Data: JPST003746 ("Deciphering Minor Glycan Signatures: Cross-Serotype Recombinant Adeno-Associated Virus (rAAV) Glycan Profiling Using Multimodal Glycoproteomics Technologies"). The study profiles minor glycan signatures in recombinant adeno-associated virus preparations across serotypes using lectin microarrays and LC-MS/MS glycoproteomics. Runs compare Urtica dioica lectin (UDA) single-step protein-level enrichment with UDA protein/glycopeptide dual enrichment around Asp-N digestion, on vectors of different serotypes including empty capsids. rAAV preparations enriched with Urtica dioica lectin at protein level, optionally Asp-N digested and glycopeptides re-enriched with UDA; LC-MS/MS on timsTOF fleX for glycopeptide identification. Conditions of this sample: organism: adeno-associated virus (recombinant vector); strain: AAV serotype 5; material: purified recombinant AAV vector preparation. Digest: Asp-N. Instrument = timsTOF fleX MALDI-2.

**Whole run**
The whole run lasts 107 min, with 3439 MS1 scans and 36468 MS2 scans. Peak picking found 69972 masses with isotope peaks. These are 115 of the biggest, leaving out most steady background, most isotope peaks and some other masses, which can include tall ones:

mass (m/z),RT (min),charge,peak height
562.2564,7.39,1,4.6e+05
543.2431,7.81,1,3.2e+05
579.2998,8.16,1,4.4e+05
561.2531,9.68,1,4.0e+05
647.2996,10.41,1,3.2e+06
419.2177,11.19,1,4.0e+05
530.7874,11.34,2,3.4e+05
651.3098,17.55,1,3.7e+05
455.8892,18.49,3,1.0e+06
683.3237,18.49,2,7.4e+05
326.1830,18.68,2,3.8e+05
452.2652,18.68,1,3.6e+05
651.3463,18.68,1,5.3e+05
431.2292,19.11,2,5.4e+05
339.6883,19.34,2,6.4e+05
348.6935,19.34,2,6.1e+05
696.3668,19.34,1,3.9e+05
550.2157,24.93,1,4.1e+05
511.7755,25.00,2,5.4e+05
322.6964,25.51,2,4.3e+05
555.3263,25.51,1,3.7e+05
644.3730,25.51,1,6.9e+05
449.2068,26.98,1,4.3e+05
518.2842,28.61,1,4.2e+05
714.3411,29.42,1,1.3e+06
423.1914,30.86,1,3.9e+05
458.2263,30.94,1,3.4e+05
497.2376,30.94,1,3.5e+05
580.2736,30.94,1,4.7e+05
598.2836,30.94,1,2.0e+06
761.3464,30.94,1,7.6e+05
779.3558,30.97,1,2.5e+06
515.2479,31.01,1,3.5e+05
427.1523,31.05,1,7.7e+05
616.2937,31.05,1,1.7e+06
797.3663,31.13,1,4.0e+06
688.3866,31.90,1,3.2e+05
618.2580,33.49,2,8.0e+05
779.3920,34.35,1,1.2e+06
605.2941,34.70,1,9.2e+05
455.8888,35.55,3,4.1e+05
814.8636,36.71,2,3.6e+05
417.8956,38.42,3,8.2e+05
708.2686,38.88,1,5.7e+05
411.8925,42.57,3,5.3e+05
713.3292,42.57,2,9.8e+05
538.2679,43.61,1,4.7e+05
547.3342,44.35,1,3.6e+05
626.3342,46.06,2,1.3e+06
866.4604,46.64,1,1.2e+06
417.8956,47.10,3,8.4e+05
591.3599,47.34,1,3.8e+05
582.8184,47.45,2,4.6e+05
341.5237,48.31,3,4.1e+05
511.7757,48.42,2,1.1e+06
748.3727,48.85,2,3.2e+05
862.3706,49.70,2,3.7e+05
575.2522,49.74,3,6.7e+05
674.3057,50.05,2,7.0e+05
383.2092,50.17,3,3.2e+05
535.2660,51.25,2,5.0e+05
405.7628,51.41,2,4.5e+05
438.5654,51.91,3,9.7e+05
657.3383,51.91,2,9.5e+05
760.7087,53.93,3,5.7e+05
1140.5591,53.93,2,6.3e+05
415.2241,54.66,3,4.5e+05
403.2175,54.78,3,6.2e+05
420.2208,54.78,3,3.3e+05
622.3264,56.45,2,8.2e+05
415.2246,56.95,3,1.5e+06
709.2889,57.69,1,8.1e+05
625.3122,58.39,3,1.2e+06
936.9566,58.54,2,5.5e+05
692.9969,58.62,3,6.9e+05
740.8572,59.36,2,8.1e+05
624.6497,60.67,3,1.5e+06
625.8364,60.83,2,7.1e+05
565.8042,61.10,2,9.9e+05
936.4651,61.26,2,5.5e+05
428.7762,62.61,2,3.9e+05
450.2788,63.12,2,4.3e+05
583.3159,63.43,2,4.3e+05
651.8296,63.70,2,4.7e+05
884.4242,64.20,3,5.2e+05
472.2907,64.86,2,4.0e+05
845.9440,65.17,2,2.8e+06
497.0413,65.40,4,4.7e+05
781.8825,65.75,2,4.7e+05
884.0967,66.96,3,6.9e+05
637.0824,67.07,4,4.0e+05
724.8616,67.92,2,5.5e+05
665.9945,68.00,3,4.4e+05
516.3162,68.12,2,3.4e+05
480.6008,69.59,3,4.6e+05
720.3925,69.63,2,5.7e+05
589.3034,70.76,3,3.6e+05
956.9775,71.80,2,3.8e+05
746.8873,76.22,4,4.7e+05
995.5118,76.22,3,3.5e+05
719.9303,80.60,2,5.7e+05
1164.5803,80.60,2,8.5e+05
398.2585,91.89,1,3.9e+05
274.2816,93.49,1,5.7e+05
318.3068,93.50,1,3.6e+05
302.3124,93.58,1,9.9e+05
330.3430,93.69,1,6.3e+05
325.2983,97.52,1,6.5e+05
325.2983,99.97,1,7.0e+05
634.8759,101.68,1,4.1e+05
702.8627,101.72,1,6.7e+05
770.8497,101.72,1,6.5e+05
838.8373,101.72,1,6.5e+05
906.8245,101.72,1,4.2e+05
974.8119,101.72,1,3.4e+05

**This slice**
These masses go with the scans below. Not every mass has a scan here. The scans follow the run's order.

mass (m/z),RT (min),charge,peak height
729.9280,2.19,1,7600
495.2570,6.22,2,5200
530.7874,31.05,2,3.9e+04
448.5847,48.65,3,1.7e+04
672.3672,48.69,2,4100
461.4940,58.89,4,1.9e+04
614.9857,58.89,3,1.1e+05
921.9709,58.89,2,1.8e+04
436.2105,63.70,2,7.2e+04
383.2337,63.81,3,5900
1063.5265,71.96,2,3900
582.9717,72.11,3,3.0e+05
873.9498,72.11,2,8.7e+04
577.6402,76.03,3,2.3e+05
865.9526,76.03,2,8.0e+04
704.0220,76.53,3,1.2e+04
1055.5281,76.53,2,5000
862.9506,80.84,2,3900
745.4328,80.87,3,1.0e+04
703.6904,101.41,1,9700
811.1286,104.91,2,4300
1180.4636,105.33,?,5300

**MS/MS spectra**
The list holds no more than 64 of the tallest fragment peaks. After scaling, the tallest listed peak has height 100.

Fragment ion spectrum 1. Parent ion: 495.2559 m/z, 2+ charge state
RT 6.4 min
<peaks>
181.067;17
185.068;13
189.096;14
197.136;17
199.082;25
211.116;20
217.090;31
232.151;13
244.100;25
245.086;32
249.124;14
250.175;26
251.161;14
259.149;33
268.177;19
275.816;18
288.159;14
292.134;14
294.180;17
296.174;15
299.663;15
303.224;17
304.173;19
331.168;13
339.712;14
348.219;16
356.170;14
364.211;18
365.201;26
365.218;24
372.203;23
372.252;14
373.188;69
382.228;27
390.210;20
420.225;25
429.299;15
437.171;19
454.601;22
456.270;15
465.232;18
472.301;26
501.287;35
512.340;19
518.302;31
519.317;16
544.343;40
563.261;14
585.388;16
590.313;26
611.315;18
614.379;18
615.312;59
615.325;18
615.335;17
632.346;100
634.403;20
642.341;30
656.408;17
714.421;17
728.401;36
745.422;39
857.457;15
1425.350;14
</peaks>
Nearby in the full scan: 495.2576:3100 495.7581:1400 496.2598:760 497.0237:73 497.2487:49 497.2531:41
Matched peaks: 390.210 is y3, 518.302 is y4, 632.346 is y5, 745.422 is y6, 857.457 is b7, 372.203 is y3-H2O, 373.188 is y3-NH3, 501.287 is y4-NH3, 615.325 is y5-NH3, 728.401 is y6-NH3, 364.211 is y6-H2O^2+, 420.225 is b7-H2O^2+
Candidate: DEINKRTN
P(correct): 0.99

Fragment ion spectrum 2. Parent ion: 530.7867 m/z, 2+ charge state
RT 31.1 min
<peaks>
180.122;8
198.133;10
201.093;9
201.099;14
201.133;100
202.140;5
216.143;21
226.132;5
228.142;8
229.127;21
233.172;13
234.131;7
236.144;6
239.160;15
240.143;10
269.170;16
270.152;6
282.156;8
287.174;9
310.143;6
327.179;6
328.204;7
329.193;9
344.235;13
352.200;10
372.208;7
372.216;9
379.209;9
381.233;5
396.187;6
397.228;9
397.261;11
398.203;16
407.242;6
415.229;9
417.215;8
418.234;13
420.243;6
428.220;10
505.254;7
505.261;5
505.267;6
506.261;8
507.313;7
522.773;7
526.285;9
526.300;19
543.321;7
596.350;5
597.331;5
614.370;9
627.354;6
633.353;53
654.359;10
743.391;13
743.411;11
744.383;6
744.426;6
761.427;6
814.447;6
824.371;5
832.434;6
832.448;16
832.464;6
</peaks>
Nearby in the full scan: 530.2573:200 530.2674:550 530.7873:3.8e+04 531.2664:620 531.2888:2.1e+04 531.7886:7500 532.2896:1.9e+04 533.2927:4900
Matched peaks: 418.234 is y4, 505.261 is y5, 633.353 is y6, 761.427 is y7, 832.448 is y8, 428.220 is b4, 743.411 is y7-H2O, 744.383 is y7-NH3, 372.208 is y7-H2O^2+, 814.447 is y8-H2O
Candidate: DIAQKSKAEA
P(correct): 0.99

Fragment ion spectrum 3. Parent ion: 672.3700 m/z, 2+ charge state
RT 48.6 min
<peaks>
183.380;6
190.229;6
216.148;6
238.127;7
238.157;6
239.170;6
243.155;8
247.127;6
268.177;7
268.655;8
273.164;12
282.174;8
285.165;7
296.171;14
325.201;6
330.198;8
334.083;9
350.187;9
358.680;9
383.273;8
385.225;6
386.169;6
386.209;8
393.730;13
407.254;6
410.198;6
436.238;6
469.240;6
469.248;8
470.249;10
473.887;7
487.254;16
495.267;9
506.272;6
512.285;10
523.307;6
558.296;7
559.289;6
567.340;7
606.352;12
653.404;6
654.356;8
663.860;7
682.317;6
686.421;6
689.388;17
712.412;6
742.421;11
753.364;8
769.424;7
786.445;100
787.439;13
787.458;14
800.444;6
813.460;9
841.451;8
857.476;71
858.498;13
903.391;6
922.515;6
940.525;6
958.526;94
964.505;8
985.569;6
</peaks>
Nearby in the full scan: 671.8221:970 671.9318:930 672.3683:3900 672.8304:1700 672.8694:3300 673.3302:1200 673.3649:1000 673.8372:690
Matched peaks: 247.127 is y2, 689.388 is y6, 786.445 is y7, 393.730 is y7^2+, 857.476 is y8, 958.526 is y9, 386.209 is b4, 487.254 is b5, 558.296 is b6, 385.225 is y3-H2O, 769.424 is y7-NH3, 940.525 is y9-H2O, 469.240 is b5-H2O, 663.860 is precursor-NH3^2+, 653.404 is internal-PTGKRI
Candidate: EGAKTAPTGKRID
P(correct): 0.90

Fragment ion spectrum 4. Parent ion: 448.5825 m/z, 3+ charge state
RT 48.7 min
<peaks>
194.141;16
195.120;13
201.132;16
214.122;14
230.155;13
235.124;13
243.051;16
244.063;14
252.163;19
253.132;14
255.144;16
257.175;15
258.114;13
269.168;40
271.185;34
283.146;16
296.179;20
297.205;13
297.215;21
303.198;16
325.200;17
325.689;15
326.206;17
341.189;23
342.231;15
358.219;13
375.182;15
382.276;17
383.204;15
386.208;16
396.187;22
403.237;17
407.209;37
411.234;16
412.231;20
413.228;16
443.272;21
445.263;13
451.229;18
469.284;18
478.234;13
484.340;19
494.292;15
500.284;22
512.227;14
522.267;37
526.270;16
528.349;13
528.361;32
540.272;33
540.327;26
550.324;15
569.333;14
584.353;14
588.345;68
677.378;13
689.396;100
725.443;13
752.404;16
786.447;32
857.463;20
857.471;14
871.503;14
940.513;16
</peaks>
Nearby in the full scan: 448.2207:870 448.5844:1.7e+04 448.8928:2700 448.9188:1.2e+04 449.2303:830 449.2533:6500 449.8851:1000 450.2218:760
Same neutral mass as scan 3, at another charge and at about the same time. Recurring here: that scan's b4, y6, y7 and y8.
Matched peaks: 403.237 is y3, 588.345 is y5, 689.396 is y6, 786.447 is y7, 857.471 is y8, 386.208 is b4, 407.209 is b9^2+, 940.513 is y9-H2O, 235.124 is b5-H2O^2+, 540.272 is b6-H2O, 443.272 is internal-TGKR, 540.327 is internal-PTGKR
Candidate: EGAKTAPTGKRID
P(correct): 0.99

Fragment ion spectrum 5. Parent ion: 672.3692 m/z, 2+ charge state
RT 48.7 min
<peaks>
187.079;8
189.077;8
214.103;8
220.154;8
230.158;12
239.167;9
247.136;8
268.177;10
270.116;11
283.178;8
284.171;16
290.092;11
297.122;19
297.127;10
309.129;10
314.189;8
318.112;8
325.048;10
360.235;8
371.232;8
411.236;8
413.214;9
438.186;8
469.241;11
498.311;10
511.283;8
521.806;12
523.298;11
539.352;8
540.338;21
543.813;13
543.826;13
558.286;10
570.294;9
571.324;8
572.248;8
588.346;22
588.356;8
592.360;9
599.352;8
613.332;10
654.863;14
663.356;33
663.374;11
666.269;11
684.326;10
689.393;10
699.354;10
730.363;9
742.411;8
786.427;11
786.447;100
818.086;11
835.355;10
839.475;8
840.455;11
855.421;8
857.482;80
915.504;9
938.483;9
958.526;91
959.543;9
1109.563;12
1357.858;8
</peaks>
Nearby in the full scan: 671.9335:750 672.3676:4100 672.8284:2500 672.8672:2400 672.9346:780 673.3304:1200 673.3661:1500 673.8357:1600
Same precursor as scan 3 and at about the same time. Shared peaks include that scan's b6, y6, y7, y8 and y9.
Matched peaks: 588.346 is y5, 689.393 is y6, 786.447 is y7, 857.482 is y8, 958.526 is y9, 543.813 is y10^2+, 558.286 is b6, 571.324 is y5-NH3, 839.475 is y8-H2O, 840.455 is y8-NH3, 469.241 is b5-H2O, 663.356 is precursor-H2O^2+
Candidate: EGAKTAPTGKRID
P(correct): 0.99

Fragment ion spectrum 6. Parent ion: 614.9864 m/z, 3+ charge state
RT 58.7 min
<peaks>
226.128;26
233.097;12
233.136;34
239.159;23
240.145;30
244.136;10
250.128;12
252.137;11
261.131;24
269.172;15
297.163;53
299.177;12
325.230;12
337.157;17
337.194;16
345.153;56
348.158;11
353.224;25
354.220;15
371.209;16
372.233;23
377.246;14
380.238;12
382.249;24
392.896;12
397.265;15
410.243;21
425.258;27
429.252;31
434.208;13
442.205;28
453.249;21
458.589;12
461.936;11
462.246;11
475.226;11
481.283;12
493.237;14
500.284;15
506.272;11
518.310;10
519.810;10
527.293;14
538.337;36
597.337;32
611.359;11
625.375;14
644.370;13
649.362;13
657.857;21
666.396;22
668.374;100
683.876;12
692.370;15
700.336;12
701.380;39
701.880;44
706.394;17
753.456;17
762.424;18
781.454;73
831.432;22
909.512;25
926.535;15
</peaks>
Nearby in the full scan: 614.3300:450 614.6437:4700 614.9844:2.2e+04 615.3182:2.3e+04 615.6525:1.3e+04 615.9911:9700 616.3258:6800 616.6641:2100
Matched peaks: 442.205 is y3, 429.252 is b4, 597.337 is b6, 299.177 is b6^2+, 668.374 is b7, 781.454 is b8, 909.512 is b9, 657.857 is b12^2+, 701.380 is b13^2+, 831.432 is b15^2+, 354.220 is b3-H2O, 692.370 is b13-H2O^2+, 348.158 is internal-YSP, 701.880 is b13^2+ iso1
Candidate: DKKGPAAIQKNYSPYY
P(correct): 0.99

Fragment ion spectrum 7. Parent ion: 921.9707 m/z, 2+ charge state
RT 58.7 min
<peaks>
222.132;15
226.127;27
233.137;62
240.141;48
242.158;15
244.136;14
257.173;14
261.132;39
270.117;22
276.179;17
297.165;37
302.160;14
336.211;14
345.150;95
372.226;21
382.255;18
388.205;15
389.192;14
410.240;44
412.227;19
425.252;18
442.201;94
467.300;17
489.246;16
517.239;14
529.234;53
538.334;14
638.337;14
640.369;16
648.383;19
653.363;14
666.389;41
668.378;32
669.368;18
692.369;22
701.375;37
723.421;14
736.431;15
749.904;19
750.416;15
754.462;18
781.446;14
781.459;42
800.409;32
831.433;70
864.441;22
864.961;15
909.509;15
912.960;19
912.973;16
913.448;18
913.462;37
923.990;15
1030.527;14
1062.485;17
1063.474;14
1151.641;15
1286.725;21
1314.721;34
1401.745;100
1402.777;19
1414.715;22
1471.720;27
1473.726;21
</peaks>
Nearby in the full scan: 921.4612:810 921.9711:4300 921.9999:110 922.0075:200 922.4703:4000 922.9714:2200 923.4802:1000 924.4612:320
Same neutral mass as scan 6, in a different charge state and at about the same time. Shared peaks include that scan's b7, b8, b9, b13^2+, b15^2+ and y3.
Matched peaks: 345.150 is y2, 442.201 is y3, 529.234 is y4, 1062.485 is y8, 1414.715 is y12, 1471.720 is y13, 800.409 is y14^2+, 372.226 is b3, 668.378 is b7, 781.459 is b8, 909.509 is b9, 1151.641 is b11, 1314.721 is b12, 1401.745 is b13, 701.375 is b13^2+, 749.904 is b14^2+, 831.433 is b15^2+, 412.227 is b4-NH3, 692.369 is b13-H2O^2+, 1286.725 is a12, 912.973 is precursor-H2O^2+, 913.462 is precursor-NH3^2+
Candidate: DKKGPAAIQKNYSPYY
P(correct): 0.99

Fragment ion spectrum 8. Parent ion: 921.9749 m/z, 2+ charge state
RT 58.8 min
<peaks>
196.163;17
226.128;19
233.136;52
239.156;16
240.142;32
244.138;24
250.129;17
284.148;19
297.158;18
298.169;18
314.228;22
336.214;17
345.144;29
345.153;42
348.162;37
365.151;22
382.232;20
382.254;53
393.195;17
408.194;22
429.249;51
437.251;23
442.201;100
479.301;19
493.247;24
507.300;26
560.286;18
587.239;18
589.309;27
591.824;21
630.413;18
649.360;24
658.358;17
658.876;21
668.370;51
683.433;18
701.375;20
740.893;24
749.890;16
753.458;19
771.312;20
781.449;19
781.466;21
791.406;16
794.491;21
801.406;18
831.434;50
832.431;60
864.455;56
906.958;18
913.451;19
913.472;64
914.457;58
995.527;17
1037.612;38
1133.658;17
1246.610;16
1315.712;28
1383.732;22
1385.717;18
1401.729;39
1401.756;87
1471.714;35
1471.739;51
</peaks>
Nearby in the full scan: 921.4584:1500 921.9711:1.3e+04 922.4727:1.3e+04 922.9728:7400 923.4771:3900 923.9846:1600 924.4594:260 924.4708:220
The same neutral mass as scan 6, at another charge and at about the same time. Shared peaks include that scan's b4, b7, b8, b13^2+, b15^2+ and y3.
Matched peaks: 345.144 is y2, 442.201 is y3, 1246.610 is y10, 1471.714 is y13, 864.455 is y15^2+, 429.249 is b4, 668.370 is b7, 781.449 is b8, 1037.612 is b10, 1401.756 is b13, 701.375 is b13^2+, 749.890 is b14^2+, 831.434 is b15^2+, 791.406 is y14-H2O^2+, 382.232 is b8-H2O^2+, 1133.658 is b11-H2O, 649.360 is b12-NH3^2+, 1383.732 is b13-H2O, 740.893 is b14-H2O^2+, 753.458 is a8, 913.451 is precursor-NH3^2+
Candidate: DKKGPAAIQKNYSPYY
P(correct): 0.99

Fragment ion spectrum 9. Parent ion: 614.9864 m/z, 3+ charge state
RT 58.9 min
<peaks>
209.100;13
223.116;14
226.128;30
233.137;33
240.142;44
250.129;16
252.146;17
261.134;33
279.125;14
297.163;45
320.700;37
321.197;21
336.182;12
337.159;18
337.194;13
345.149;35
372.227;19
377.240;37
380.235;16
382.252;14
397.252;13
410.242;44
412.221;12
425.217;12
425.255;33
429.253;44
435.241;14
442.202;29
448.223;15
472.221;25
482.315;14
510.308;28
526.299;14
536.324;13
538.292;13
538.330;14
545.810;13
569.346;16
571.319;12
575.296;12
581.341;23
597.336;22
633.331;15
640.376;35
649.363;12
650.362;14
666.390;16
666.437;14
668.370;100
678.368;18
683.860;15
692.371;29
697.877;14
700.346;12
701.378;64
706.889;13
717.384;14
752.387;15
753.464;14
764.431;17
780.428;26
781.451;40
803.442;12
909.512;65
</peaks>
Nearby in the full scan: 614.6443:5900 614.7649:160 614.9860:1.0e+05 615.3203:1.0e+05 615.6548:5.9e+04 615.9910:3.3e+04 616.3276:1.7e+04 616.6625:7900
The same precursor as scan 6 and at about the same time. Shared peaks include scan 6's b4, b6, b7, b8, b9, b13^2+ and y3.
Matched peaks: 345.149 is y2, 442.202 is y3, 372.227 is b3, 429.253 is b4, 526.299 is b5, 597.336 is b6, 668.370 is b7, 781.451 is b8, 909.512 is b9, 701.378 is b13^2+, 412.221 is b4-NH3, 650.362 is b7-H2O, 764.431 is b8-NH3, 510.308 is b10-H2O^2+, 692.371 is b13-H2O^2+, 640.376 is a7, 753.464 is a8
Candidate: DKKGPAAIQKNYSPYY
P(correct): 0.99

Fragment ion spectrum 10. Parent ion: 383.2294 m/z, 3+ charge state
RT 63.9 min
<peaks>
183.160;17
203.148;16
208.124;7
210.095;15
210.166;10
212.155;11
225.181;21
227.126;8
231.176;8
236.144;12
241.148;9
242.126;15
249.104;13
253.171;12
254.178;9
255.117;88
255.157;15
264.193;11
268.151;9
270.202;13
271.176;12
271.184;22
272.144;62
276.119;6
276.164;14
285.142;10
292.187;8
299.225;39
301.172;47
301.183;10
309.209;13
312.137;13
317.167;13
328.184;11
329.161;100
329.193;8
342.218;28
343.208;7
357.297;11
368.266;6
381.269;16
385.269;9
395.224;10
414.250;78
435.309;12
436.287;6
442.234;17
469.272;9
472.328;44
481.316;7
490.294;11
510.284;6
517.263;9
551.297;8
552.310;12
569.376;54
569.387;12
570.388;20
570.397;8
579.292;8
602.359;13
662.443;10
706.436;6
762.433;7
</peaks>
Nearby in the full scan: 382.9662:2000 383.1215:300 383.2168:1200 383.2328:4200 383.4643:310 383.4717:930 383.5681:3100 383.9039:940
Matched peaks: 472.328 is y4, 569.376 is y5, 706.436 is y6, 329.161 is b3, 442.234 is b4, 579.292 is b5, 395.224 is b7^2+, 342.218 is y3-NH3
Candidate: DRGIHPIRIA
P(correct): 0.99

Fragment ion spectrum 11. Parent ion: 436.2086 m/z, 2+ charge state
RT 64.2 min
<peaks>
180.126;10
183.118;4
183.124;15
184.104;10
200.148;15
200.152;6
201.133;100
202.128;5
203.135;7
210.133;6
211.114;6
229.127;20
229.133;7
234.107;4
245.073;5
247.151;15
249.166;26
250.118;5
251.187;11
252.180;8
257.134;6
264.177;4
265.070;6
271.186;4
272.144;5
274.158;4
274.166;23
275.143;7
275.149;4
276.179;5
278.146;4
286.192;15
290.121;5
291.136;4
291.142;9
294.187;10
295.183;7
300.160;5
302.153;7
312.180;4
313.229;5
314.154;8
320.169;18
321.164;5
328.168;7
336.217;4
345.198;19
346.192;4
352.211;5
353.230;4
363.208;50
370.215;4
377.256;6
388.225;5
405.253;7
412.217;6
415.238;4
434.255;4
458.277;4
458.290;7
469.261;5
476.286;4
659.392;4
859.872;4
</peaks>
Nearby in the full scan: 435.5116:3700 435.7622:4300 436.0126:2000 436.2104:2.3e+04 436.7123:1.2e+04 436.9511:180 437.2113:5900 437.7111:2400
Matched peaks: 300.160 is b3
Candidate: DLAKYIC[+45.9877]
P(correct): 0.45

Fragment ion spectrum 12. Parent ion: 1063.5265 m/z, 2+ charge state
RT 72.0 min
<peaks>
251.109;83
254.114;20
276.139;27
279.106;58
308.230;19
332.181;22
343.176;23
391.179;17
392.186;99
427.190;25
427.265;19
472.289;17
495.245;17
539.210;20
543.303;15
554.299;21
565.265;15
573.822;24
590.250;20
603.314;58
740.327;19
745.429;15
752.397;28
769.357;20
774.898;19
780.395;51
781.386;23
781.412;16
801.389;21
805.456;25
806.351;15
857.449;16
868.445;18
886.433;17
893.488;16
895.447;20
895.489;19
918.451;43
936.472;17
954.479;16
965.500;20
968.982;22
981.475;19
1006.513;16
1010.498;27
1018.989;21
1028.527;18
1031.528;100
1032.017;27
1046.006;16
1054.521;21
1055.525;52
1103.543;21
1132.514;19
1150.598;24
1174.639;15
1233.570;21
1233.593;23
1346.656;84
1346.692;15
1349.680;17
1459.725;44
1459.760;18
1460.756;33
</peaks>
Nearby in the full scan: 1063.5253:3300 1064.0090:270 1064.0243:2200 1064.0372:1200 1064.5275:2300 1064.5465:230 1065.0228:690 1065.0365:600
Matched peaks: 1132.514 is y10, 1233.570 is y11, 1346.656 is y12, 1459.725 is y13, 392.186 is b3, 539.210 is b4, 780.395 is b6, 893.488 is b7, 1018.989 is b17^2+, 603.314 is b5-CH4SO, 1010.498 is b17-NH3^2+, 752.397 is a6, 1031.528 is precursor-CH4SO^2+, 1054.521 is precursor-H2O^2+
Candidate: DYLM[Oxidation]KILTERGYSFTTTA
P(correct): 0.90

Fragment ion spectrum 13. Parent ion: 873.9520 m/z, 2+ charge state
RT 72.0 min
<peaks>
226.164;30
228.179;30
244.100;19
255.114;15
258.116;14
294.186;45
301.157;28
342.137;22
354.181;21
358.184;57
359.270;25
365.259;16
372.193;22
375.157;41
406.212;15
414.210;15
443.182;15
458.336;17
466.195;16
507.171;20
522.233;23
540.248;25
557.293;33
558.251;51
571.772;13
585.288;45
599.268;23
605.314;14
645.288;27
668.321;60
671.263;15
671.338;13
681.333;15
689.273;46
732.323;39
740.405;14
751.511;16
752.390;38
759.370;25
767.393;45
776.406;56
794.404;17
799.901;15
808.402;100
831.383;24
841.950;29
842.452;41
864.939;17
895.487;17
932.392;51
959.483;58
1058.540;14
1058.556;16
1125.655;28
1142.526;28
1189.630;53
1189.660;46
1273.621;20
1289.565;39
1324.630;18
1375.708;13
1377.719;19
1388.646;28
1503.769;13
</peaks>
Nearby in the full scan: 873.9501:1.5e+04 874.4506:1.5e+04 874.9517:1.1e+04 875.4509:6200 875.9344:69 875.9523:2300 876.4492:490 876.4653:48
Matched peaks: 359.270 is y3, 458.336 is y4, 1189.660 is y10, 1375.708 is y12, 1503.769 is y14, 752.390 is y14^2+, 372.193 is b5, 558.251 is b7, 932.392 is b10, 1142.526 is b12, 571.772 is b12^2+, 1289.565 is b13, 645.288 is b13^2+, 1388.646 is b14, 808.402 is b16^2+, 751.511 is y7-CH4SO, 1125.655 is y10-CH4SO, 354.181 is b5-H2O, 540.248 is b7-H2O, 1324.630 is b14-CH4SO, 799.901 is b16-NH3^2+, 841.950 is precursor-CH4SO^2+, 864.939 is precursor-H2O^2+, 585.288 is internal-PKC[+45.9877]PL, 732.323 is internal-PKC[+45.9877]PLM[+15.9949], 842.452 is precursor-CH4SO^2+ iso1
Candidate: GSVGAGEPKC[+45.9877]PLM[+15.9949]VKVL
P(correct): 0.90

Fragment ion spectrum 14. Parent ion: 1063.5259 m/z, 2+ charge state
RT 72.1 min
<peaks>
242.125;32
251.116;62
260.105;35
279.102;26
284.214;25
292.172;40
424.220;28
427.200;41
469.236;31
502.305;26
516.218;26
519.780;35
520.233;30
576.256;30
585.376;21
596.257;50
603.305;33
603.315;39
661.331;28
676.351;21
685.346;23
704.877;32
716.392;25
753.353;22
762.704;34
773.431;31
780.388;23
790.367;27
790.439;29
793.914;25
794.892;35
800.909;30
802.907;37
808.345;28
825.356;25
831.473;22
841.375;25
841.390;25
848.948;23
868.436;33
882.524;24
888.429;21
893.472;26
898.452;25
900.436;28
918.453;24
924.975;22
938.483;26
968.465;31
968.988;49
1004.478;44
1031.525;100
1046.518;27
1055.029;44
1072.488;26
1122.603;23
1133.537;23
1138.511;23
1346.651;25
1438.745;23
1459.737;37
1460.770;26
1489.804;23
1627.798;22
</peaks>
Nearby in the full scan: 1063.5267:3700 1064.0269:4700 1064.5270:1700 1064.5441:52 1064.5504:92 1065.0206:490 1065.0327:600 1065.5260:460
The same precursor as scan 12 and at about the same time. Recurring here: scan 12's b6, b7, y12 and y13.
Matched peaks: 790.367 is y7, 1346.651 is y12, 1459.737 is y13, 279.102 is b2, 780.388 is b6, 893.472 is b7, 968.465 is b16^2+, 716.392 is b6-CH4SO, 1031.525 is precursor-CH4SO^2+, 1055.029 is precursor-NH3^2+
Candidate: DYLM[Oxidation]KILTERGYSFTTTA
P(correct): 0.55

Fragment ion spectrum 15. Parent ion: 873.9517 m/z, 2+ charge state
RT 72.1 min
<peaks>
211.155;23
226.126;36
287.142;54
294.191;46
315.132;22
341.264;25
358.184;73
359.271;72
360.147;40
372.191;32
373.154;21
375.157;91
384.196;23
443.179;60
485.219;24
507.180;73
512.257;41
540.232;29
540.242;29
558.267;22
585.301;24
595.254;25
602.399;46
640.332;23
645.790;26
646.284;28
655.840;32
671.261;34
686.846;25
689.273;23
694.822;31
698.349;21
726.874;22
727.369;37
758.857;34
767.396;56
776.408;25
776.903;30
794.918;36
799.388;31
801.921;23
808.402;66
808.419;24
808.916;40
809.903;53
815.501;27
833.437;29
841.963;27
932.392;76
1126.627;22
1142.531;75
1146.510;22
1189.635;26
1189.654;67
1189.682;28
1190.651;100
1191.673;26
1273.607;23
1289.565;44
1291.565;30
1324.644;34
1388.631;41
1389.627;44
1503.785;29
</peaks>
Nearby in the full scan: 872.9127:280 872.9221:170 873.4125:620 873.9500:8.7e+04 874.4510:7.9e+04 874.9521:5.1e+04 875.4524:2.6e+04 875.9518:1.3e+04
Same precursor as scan 13 and at about the same time. The peaks in common include scan 13's b10, b12, b13, b14, b16^2+, y3, y10 and y14.
Matched peaks: 359.271 is y3, 815.501 is y7, 1189.654 is y10, 1503.785 is y14, 801.921 is y15^2+, 372.191 is b5, 932.392 is b10, 1142.531 is b12, 1289.565 is b13, 1388.631 is b14, 694.822 is b14^2+, 758.857 is b15^2+, 808.402 is b16^2+, 540.242 is b7-H2O, 1324.644 is b14-CH4SO, 799.388 is b16-H2O^2+, 1389.627 is b14 iso1
Candidate: GSVGAGEPKC[+45.9877]PLM[+15.9949]VKVL
P(correct): 0.90

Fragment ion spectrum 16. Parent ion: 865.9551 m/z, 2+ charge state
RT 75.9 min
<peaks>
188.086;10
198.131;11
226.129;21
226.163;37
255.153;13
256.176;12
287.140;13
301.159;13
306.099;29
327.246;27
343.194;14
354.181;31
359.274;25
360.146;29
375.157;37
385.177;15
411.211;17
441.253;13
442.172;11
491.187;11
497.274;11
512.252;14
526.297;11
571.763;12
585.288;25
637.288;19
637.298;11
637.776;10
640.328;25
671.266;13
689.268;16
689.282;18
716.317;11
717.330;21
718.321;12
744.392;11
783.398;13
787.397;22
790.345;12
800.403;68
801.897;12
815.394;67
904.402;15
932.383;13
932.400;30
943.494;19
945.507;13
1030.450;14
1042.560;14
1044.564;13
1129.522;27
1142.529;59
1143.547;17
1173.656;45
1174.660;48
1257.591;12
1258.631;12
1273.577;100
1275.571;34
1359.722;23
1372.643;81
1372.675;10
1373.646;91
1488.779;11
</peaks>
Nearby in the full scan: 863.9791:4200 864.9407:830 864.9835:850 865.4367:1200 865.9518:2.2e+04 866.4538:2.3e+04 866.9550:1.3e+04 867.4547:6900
Relative to scan 15, this peptide measures about 15.99 Da lighter. Recurring here: that scan's b10 and b12. Moved by the same mass, divided by the ion's charge: scan 15's b13 to 1273.577, b14 to 1372.643, b16^2+ to 800.403, y10 to 1173.656.
Matched peaks: 1173.656 is y10, 1359.722 is y12, 744.392 is y14^2+, 783.398 is b9, 932.400 is b10, 1142.529 is b12, 571.763 is b12^2+, 1273.577 is b13, 637.288 is b13^2+, 1372.643 is b14, 800.403 is b16^2+, 354.181 is b5-H2O, 637.298 is b8-H2O, 904.402 is a10, 441.253 is internal-PLMV, 585.288 is internal-PKC[+45.9877]PL, 1174.660 is y10 iso1, 1373.646 is b14 iso1
Candidate: GSVGAGEPKC[+45.9877]PLMVKVL
P(correct): 0.90

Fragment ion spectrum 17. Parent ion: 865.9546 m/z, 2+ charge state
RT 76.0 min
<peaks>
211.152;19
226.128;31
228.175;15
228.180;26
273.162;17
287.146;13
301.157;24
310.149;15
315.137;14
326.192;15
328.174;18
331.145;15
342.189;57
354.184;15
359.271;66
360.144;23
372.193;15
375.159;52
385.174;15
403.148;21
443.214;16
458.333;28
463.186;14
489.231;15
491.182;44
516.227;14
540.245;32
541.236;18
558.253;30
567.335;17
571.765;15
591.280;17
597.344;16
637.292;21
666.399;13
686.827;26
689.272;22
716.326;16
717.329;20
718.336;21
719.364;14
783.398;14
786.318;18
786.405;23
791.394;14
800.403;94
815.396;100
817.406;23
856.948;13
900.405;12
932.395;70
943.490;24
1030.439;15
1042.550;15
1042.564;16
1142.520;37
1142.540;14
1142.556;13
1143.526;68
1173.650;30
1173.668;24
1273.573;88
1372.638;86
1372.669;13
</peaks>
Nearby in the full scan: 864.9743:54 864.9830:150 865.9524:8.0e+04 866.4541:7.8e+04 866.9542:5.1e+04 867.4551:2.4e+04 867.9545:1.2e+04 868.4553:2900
Same precursor as scan 16 and at about the same time. The peaks in common include that scan's b10, b12, b12^2+, b13, b13^2+, b14, b16^2+ and y10.
Matched peaks: 359.271 is y3, 458.333 is y4, 1173.650 is y10, 372.193 is b5, 558.253 is b7, 783.398 is b9, 932.395 is b10, 1142.540 is b12, 571.765 is b12^2+, 1273.573 is b13, 637.292 is b13^2+, 1372.638 is b14, 686.827 is b14^2+, 800.403 is b16^2+, 540.245 is b7-H2O, 791.394 is b16-H2O^2+, 856.948 is precursor-H2O^2+, 491.182 is internal-C[+45.9877]PLM, 716.326 is internal-PKC[+45.9877]PLM
Candidate: GSVGAGEPKC[+45.9877]PLMVKVL
P(correct): 0.90

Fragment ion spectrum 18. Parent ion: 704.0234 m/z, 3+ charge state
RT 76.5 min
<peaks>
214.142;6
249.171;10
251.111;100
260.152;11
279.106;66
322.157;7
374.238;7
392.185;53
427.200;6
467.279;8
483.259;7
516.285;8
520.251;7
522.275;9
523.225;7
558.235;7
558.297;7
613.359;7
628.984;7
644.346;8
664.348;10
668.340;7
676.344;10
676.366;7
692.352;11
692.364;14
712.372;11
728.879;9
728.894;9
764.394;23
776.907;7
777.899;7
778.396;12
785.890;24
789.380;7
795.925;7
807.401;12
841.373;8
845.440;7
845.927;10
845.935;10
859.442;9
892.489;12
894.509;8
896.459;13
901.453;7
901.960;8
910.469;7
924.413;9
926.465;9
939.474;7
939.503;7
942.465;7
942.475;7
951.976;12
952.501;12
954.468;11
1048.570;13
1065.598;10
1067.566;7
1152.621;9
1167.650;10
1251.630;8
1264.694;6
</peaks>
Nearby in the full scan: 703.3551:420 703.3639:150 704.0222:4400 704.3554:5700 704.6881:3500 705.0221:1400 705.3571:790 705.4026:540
Against scan 12, this peptide measures about 15.99 Da lighter. Recurring here: scan 12's b3. Shifted by that mass: scan 12's b4 to 523.225, b6 to 764.394.
Matched peaks: 392.185 is b3, 523.225 is b4, 764.394 is b6, 785.890 is b13^2+, 859.442 is b14^2+, 776.907 is b13-H2O^2+, 901.453 is b15-NH3^2+, 951.976 is b16-NH3^2+, 901.960 is b15-NH3^2+ iso1
Candidate: DYLMKILTERGYSFTTTA
P(correct): 0.50

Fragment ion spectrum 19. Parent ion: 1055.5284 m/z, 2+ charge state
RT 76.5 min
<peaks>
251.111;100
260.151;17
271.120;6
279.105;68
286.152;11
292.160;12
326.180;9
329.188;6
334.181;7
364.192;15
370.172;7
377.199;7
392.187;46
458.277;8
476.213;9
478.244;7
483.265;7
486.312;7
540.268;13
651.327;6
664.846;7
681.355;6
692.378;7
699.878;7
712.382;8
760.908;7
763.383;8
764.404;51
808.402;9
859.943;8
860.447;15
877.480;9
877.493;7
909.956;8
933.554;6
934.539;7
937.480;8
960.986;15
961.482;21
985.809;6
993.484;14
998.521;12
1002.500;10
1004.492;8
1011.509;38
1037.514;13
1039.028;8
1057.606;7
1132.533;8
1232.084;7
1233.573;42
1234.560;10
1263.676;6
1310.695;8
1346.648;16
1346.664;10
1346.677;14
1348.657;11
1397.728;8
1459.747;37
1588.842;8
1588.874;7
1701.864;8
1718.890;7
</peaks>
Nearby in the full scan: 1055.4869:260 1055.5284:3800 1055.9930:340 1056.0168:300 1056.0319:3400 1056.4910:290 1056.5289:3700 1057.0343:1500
Relative to scan 12, this peptide measures about 16.00 Da lighter. The peaks in common include scan 12's b3, y10, y11, y12 and y13. Moved by the same mass: that scan's b6 to 764.404, b7 to 877.480.
Matched peaks: 540.268 is y5, 1132.533 is y10, 1233.573 is y11, 1346.664 is y12, 1459.747 is y13, 1718.890 is y15, 859.943 is y15^2+, 392.187 is b3, 651.327 is b5, 764.404 is b6, 877.480 is b7, 1263.676 is b10, 909.956 is b15^2+, 1701.864 is y15-NH3, 860.447 is b7-NH3, 1002.500 is b17-NH3^2+, 364.192 is a3, 486.312 is internal-LMKI
Candidate: DYLMKILTERGYSFTTTA
P(correct): 0.90

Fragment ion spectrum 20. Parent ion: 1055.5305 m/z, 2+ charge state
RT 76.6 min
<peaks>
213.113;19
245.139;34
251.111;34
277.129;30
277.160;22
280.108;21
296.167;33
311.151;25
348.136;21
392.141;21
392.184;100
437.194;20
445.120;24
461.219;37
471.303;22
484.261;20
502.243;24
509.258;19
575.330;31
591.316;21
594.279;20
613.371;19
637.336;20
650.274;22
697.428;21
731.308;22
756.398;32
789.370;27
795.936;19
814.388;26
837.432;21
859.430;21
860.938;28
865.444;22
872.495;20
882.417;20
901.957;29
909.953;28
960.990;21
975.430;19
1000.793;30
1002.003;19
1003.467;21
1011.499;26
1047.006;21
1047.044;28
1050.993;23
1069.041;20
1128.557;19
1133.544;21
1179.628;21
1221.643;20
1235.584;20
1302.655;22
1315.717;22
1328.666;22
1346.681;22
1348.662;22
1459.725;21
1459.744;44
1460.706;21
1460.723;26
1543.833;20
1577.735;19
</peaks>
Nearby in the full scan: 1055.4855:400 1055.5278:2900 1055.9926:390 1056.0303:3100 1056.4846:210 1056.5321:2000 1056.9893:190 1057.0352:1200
Matched peaks: 1003.467 is y9, 502.243 is y9^2+, 1346.681 is y12, 1459.744 is y13, 392.184 is b3, 859.430 is b14^2+, 909.953 is b15^2+, 1328.666 is y12-H2O, 1302.655 is b11-H2O, 1002.003 is b17-H2O^2+, 1047.006 is precursor-NH3^2+
Candidate: DYLMKILTERGYSFTTTA
P(correct): 0.40

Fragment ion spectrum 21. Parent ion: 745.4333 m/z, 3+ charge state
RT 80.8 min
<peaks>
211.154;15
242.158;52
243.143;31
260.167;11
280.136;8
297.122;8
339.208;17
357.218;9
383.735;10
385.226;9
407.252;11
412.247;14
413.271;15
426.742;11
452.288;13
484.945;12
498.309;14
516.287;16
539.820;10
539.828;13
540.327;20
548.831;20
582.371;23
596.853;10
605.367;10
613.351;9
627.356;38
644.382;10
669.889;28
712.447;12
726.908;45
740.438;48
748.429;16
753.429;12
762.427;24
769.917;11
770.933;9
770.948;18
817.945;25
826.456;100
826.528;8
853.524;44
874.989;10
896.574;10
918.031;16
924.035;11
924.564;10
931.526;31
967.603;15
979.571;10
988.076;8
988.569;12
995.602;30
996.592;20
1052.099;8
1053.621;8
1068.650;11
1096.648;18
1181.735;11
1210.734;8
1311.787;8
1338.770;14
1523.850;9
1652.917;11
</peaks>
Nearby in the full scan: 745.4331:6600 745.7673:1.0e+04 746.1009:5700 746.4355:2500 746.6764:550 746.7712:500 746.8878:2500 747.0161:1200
Matched peaks: 385.226 is b3, 627.356 is b5, 740.438 is b6, 853.524 is b7, 924.564 is b8, 995.602 is b9, 498.309 is b9^2+, 1096.648 is b10, 548.831 is b10^2+, 605.367 is b11^2+, 1338.770 is b12, 669.889 is b12^2+, 726.908 is b13^2+, 1523.850 is b14, 762.427 is b14^2+, 826.456 is b15^2+, 874.989 is b16^2+, 931.526 is b17^2+, 988.076 is b18^2+, 1052.099 is b19^2+, 539.820 is b10-H2O^2+, 596.853 is b11-NH3^2+, 753.429 is b14-H2O^2+, 817.945 is b15-NH3^2+, 979.571 is b18-NH3^2+, 357.218 is a3, 712.447 is a6, 967.603 is a9, 1068.650 is a10, 243.143 is internal-NK, 452.288 is internal-QPIL
Candidate: DLRNKIIAATIENAQPILQI
P(correct): 0.99

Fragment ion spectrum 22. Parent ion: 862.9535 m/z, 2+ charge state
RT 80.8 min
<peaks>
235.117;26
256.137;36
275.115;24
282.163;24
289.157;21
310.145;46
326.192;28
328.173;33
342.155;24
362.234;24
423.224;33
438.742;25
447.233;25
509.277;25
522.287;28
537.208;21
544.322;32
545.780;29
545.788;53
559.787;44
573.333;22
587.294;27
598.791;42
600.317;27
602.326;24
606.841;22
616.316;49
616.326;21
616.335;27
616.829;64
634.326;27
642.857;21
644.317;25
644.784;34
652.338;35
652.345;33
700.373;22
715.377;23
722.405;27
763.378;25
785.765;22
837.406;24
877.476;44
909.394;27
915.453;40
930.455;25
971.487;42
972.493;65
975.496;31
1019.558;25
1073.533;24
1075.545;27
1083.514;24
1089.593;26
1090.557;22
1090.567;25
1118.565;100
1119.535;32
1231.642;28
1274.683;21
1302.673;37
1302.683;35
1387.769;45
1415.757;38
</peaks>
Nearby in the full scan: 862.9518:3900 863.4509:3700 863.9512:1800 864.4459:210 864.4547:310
Matched peaks: 310.145 is y3, 423.224 is y4, 971.487 is b9, 1118.565 is b10, 559.787 is b10^2+, 1231.642 is b11, 616.326 is b11^2+, 1302.683 is b12, 1415.757 is b13, 1090.567 is a10, 1274.683 is a12, 1387.769 is a13
Candidate: DVINSRTQGFLALFSG
P(correct): 0.90

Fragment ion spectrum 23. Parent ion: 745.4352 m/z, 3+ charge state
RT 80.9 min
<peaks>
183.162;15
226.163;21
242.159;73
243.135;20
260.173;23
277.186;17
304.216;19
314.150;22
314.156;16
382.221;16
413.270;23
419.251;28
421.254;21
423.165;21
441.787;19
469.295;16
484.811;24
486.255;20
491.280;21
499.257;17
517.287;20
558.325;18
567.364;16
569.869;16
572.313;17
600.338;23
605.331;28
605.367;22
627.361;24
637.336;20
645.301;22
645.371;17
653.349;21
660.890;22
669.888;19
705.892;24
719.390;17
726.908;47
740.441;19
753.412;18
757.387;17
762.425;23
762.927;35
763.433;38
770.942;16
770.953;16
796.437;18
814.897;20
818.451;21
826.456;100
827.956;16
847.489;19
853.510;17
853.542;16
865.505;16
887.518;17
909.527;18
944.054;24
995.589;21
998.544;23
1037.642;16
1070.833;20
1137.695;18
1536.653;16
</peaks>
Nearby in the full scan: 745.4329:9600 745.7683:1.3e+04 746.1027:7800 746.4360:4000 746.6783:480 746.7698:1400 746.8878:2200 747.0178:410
The same precursor as scan 21 and at about the same time. The peaks in common include that scan's b6, b7, b9, b11^2+, b12^2+, b13^2+, b14^2+ and b15^2+.
Matched peaks: 499.257 is b4, 627.361 is b5, 740.441 is b6, 853.510 is b7, 995.589 is b9, 605.367 is b11^2+, 669.888 is b12^2+, 726.908 is b13^2+, 762.425 is b14^2+, 826.456 is b15^2+, 243.135 is y2-NH3, 469.295 is y4-NH3, 660.890 is b12-H2O^2+, 753.412 is b14-H2O^2+, 762.927 is b14^2+ iso1, 763.433 is b14^2+ iso2
Candidate: DLRNKIIAATIENAQPILQI
P(correct): 0.99

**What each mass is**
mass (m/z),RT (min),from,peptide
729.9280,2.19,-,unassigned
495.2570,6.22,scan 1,DEINKRTN
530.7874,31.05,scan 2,DIAQKSKAEA
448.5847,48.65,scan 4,EGAKTAPTGKRID
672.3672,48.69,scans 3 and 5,EGAKTAPTGKRID
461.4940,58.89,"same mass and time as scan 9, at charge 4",DKKGPAAIQKNYSPYY
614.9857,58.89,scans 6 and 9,DKKGPAAIQKNYSPYY
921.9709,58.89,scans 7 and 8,DKKGPAAIQKNYSPYY
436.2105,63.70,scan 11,DLAKYIC[+45.9877] (only a guess)
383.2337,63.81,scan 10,DRGIHPIRIA
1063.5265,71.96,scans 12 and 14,DYLM[Oxidation]KILTERGYSFTTTA
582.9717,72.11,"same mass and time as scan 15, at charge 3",GSVGAGEPKC[+45.9877]PLM[+15.9949]VKVL
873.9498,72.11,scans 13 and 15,GSVGAGEPKC[+45.9877]PLM[+15.9949]VKVL
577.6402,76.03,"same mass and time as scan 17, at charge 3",GSVGAGEPKC[+45.9877]PLMVKVL
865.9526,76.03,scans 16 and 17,GSVGAGEPKC[+45.9877]PLMVKVL
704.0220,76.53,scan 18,DYLMKILTERGYSFTTTA (uncertain)
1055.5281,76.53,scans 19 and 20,DYLMKILTERGYSFTTTA
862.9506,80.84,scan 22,DVINSRTQGFLALFSG
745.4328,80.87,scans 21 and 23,DLRNKIIAATIENAQPILQI
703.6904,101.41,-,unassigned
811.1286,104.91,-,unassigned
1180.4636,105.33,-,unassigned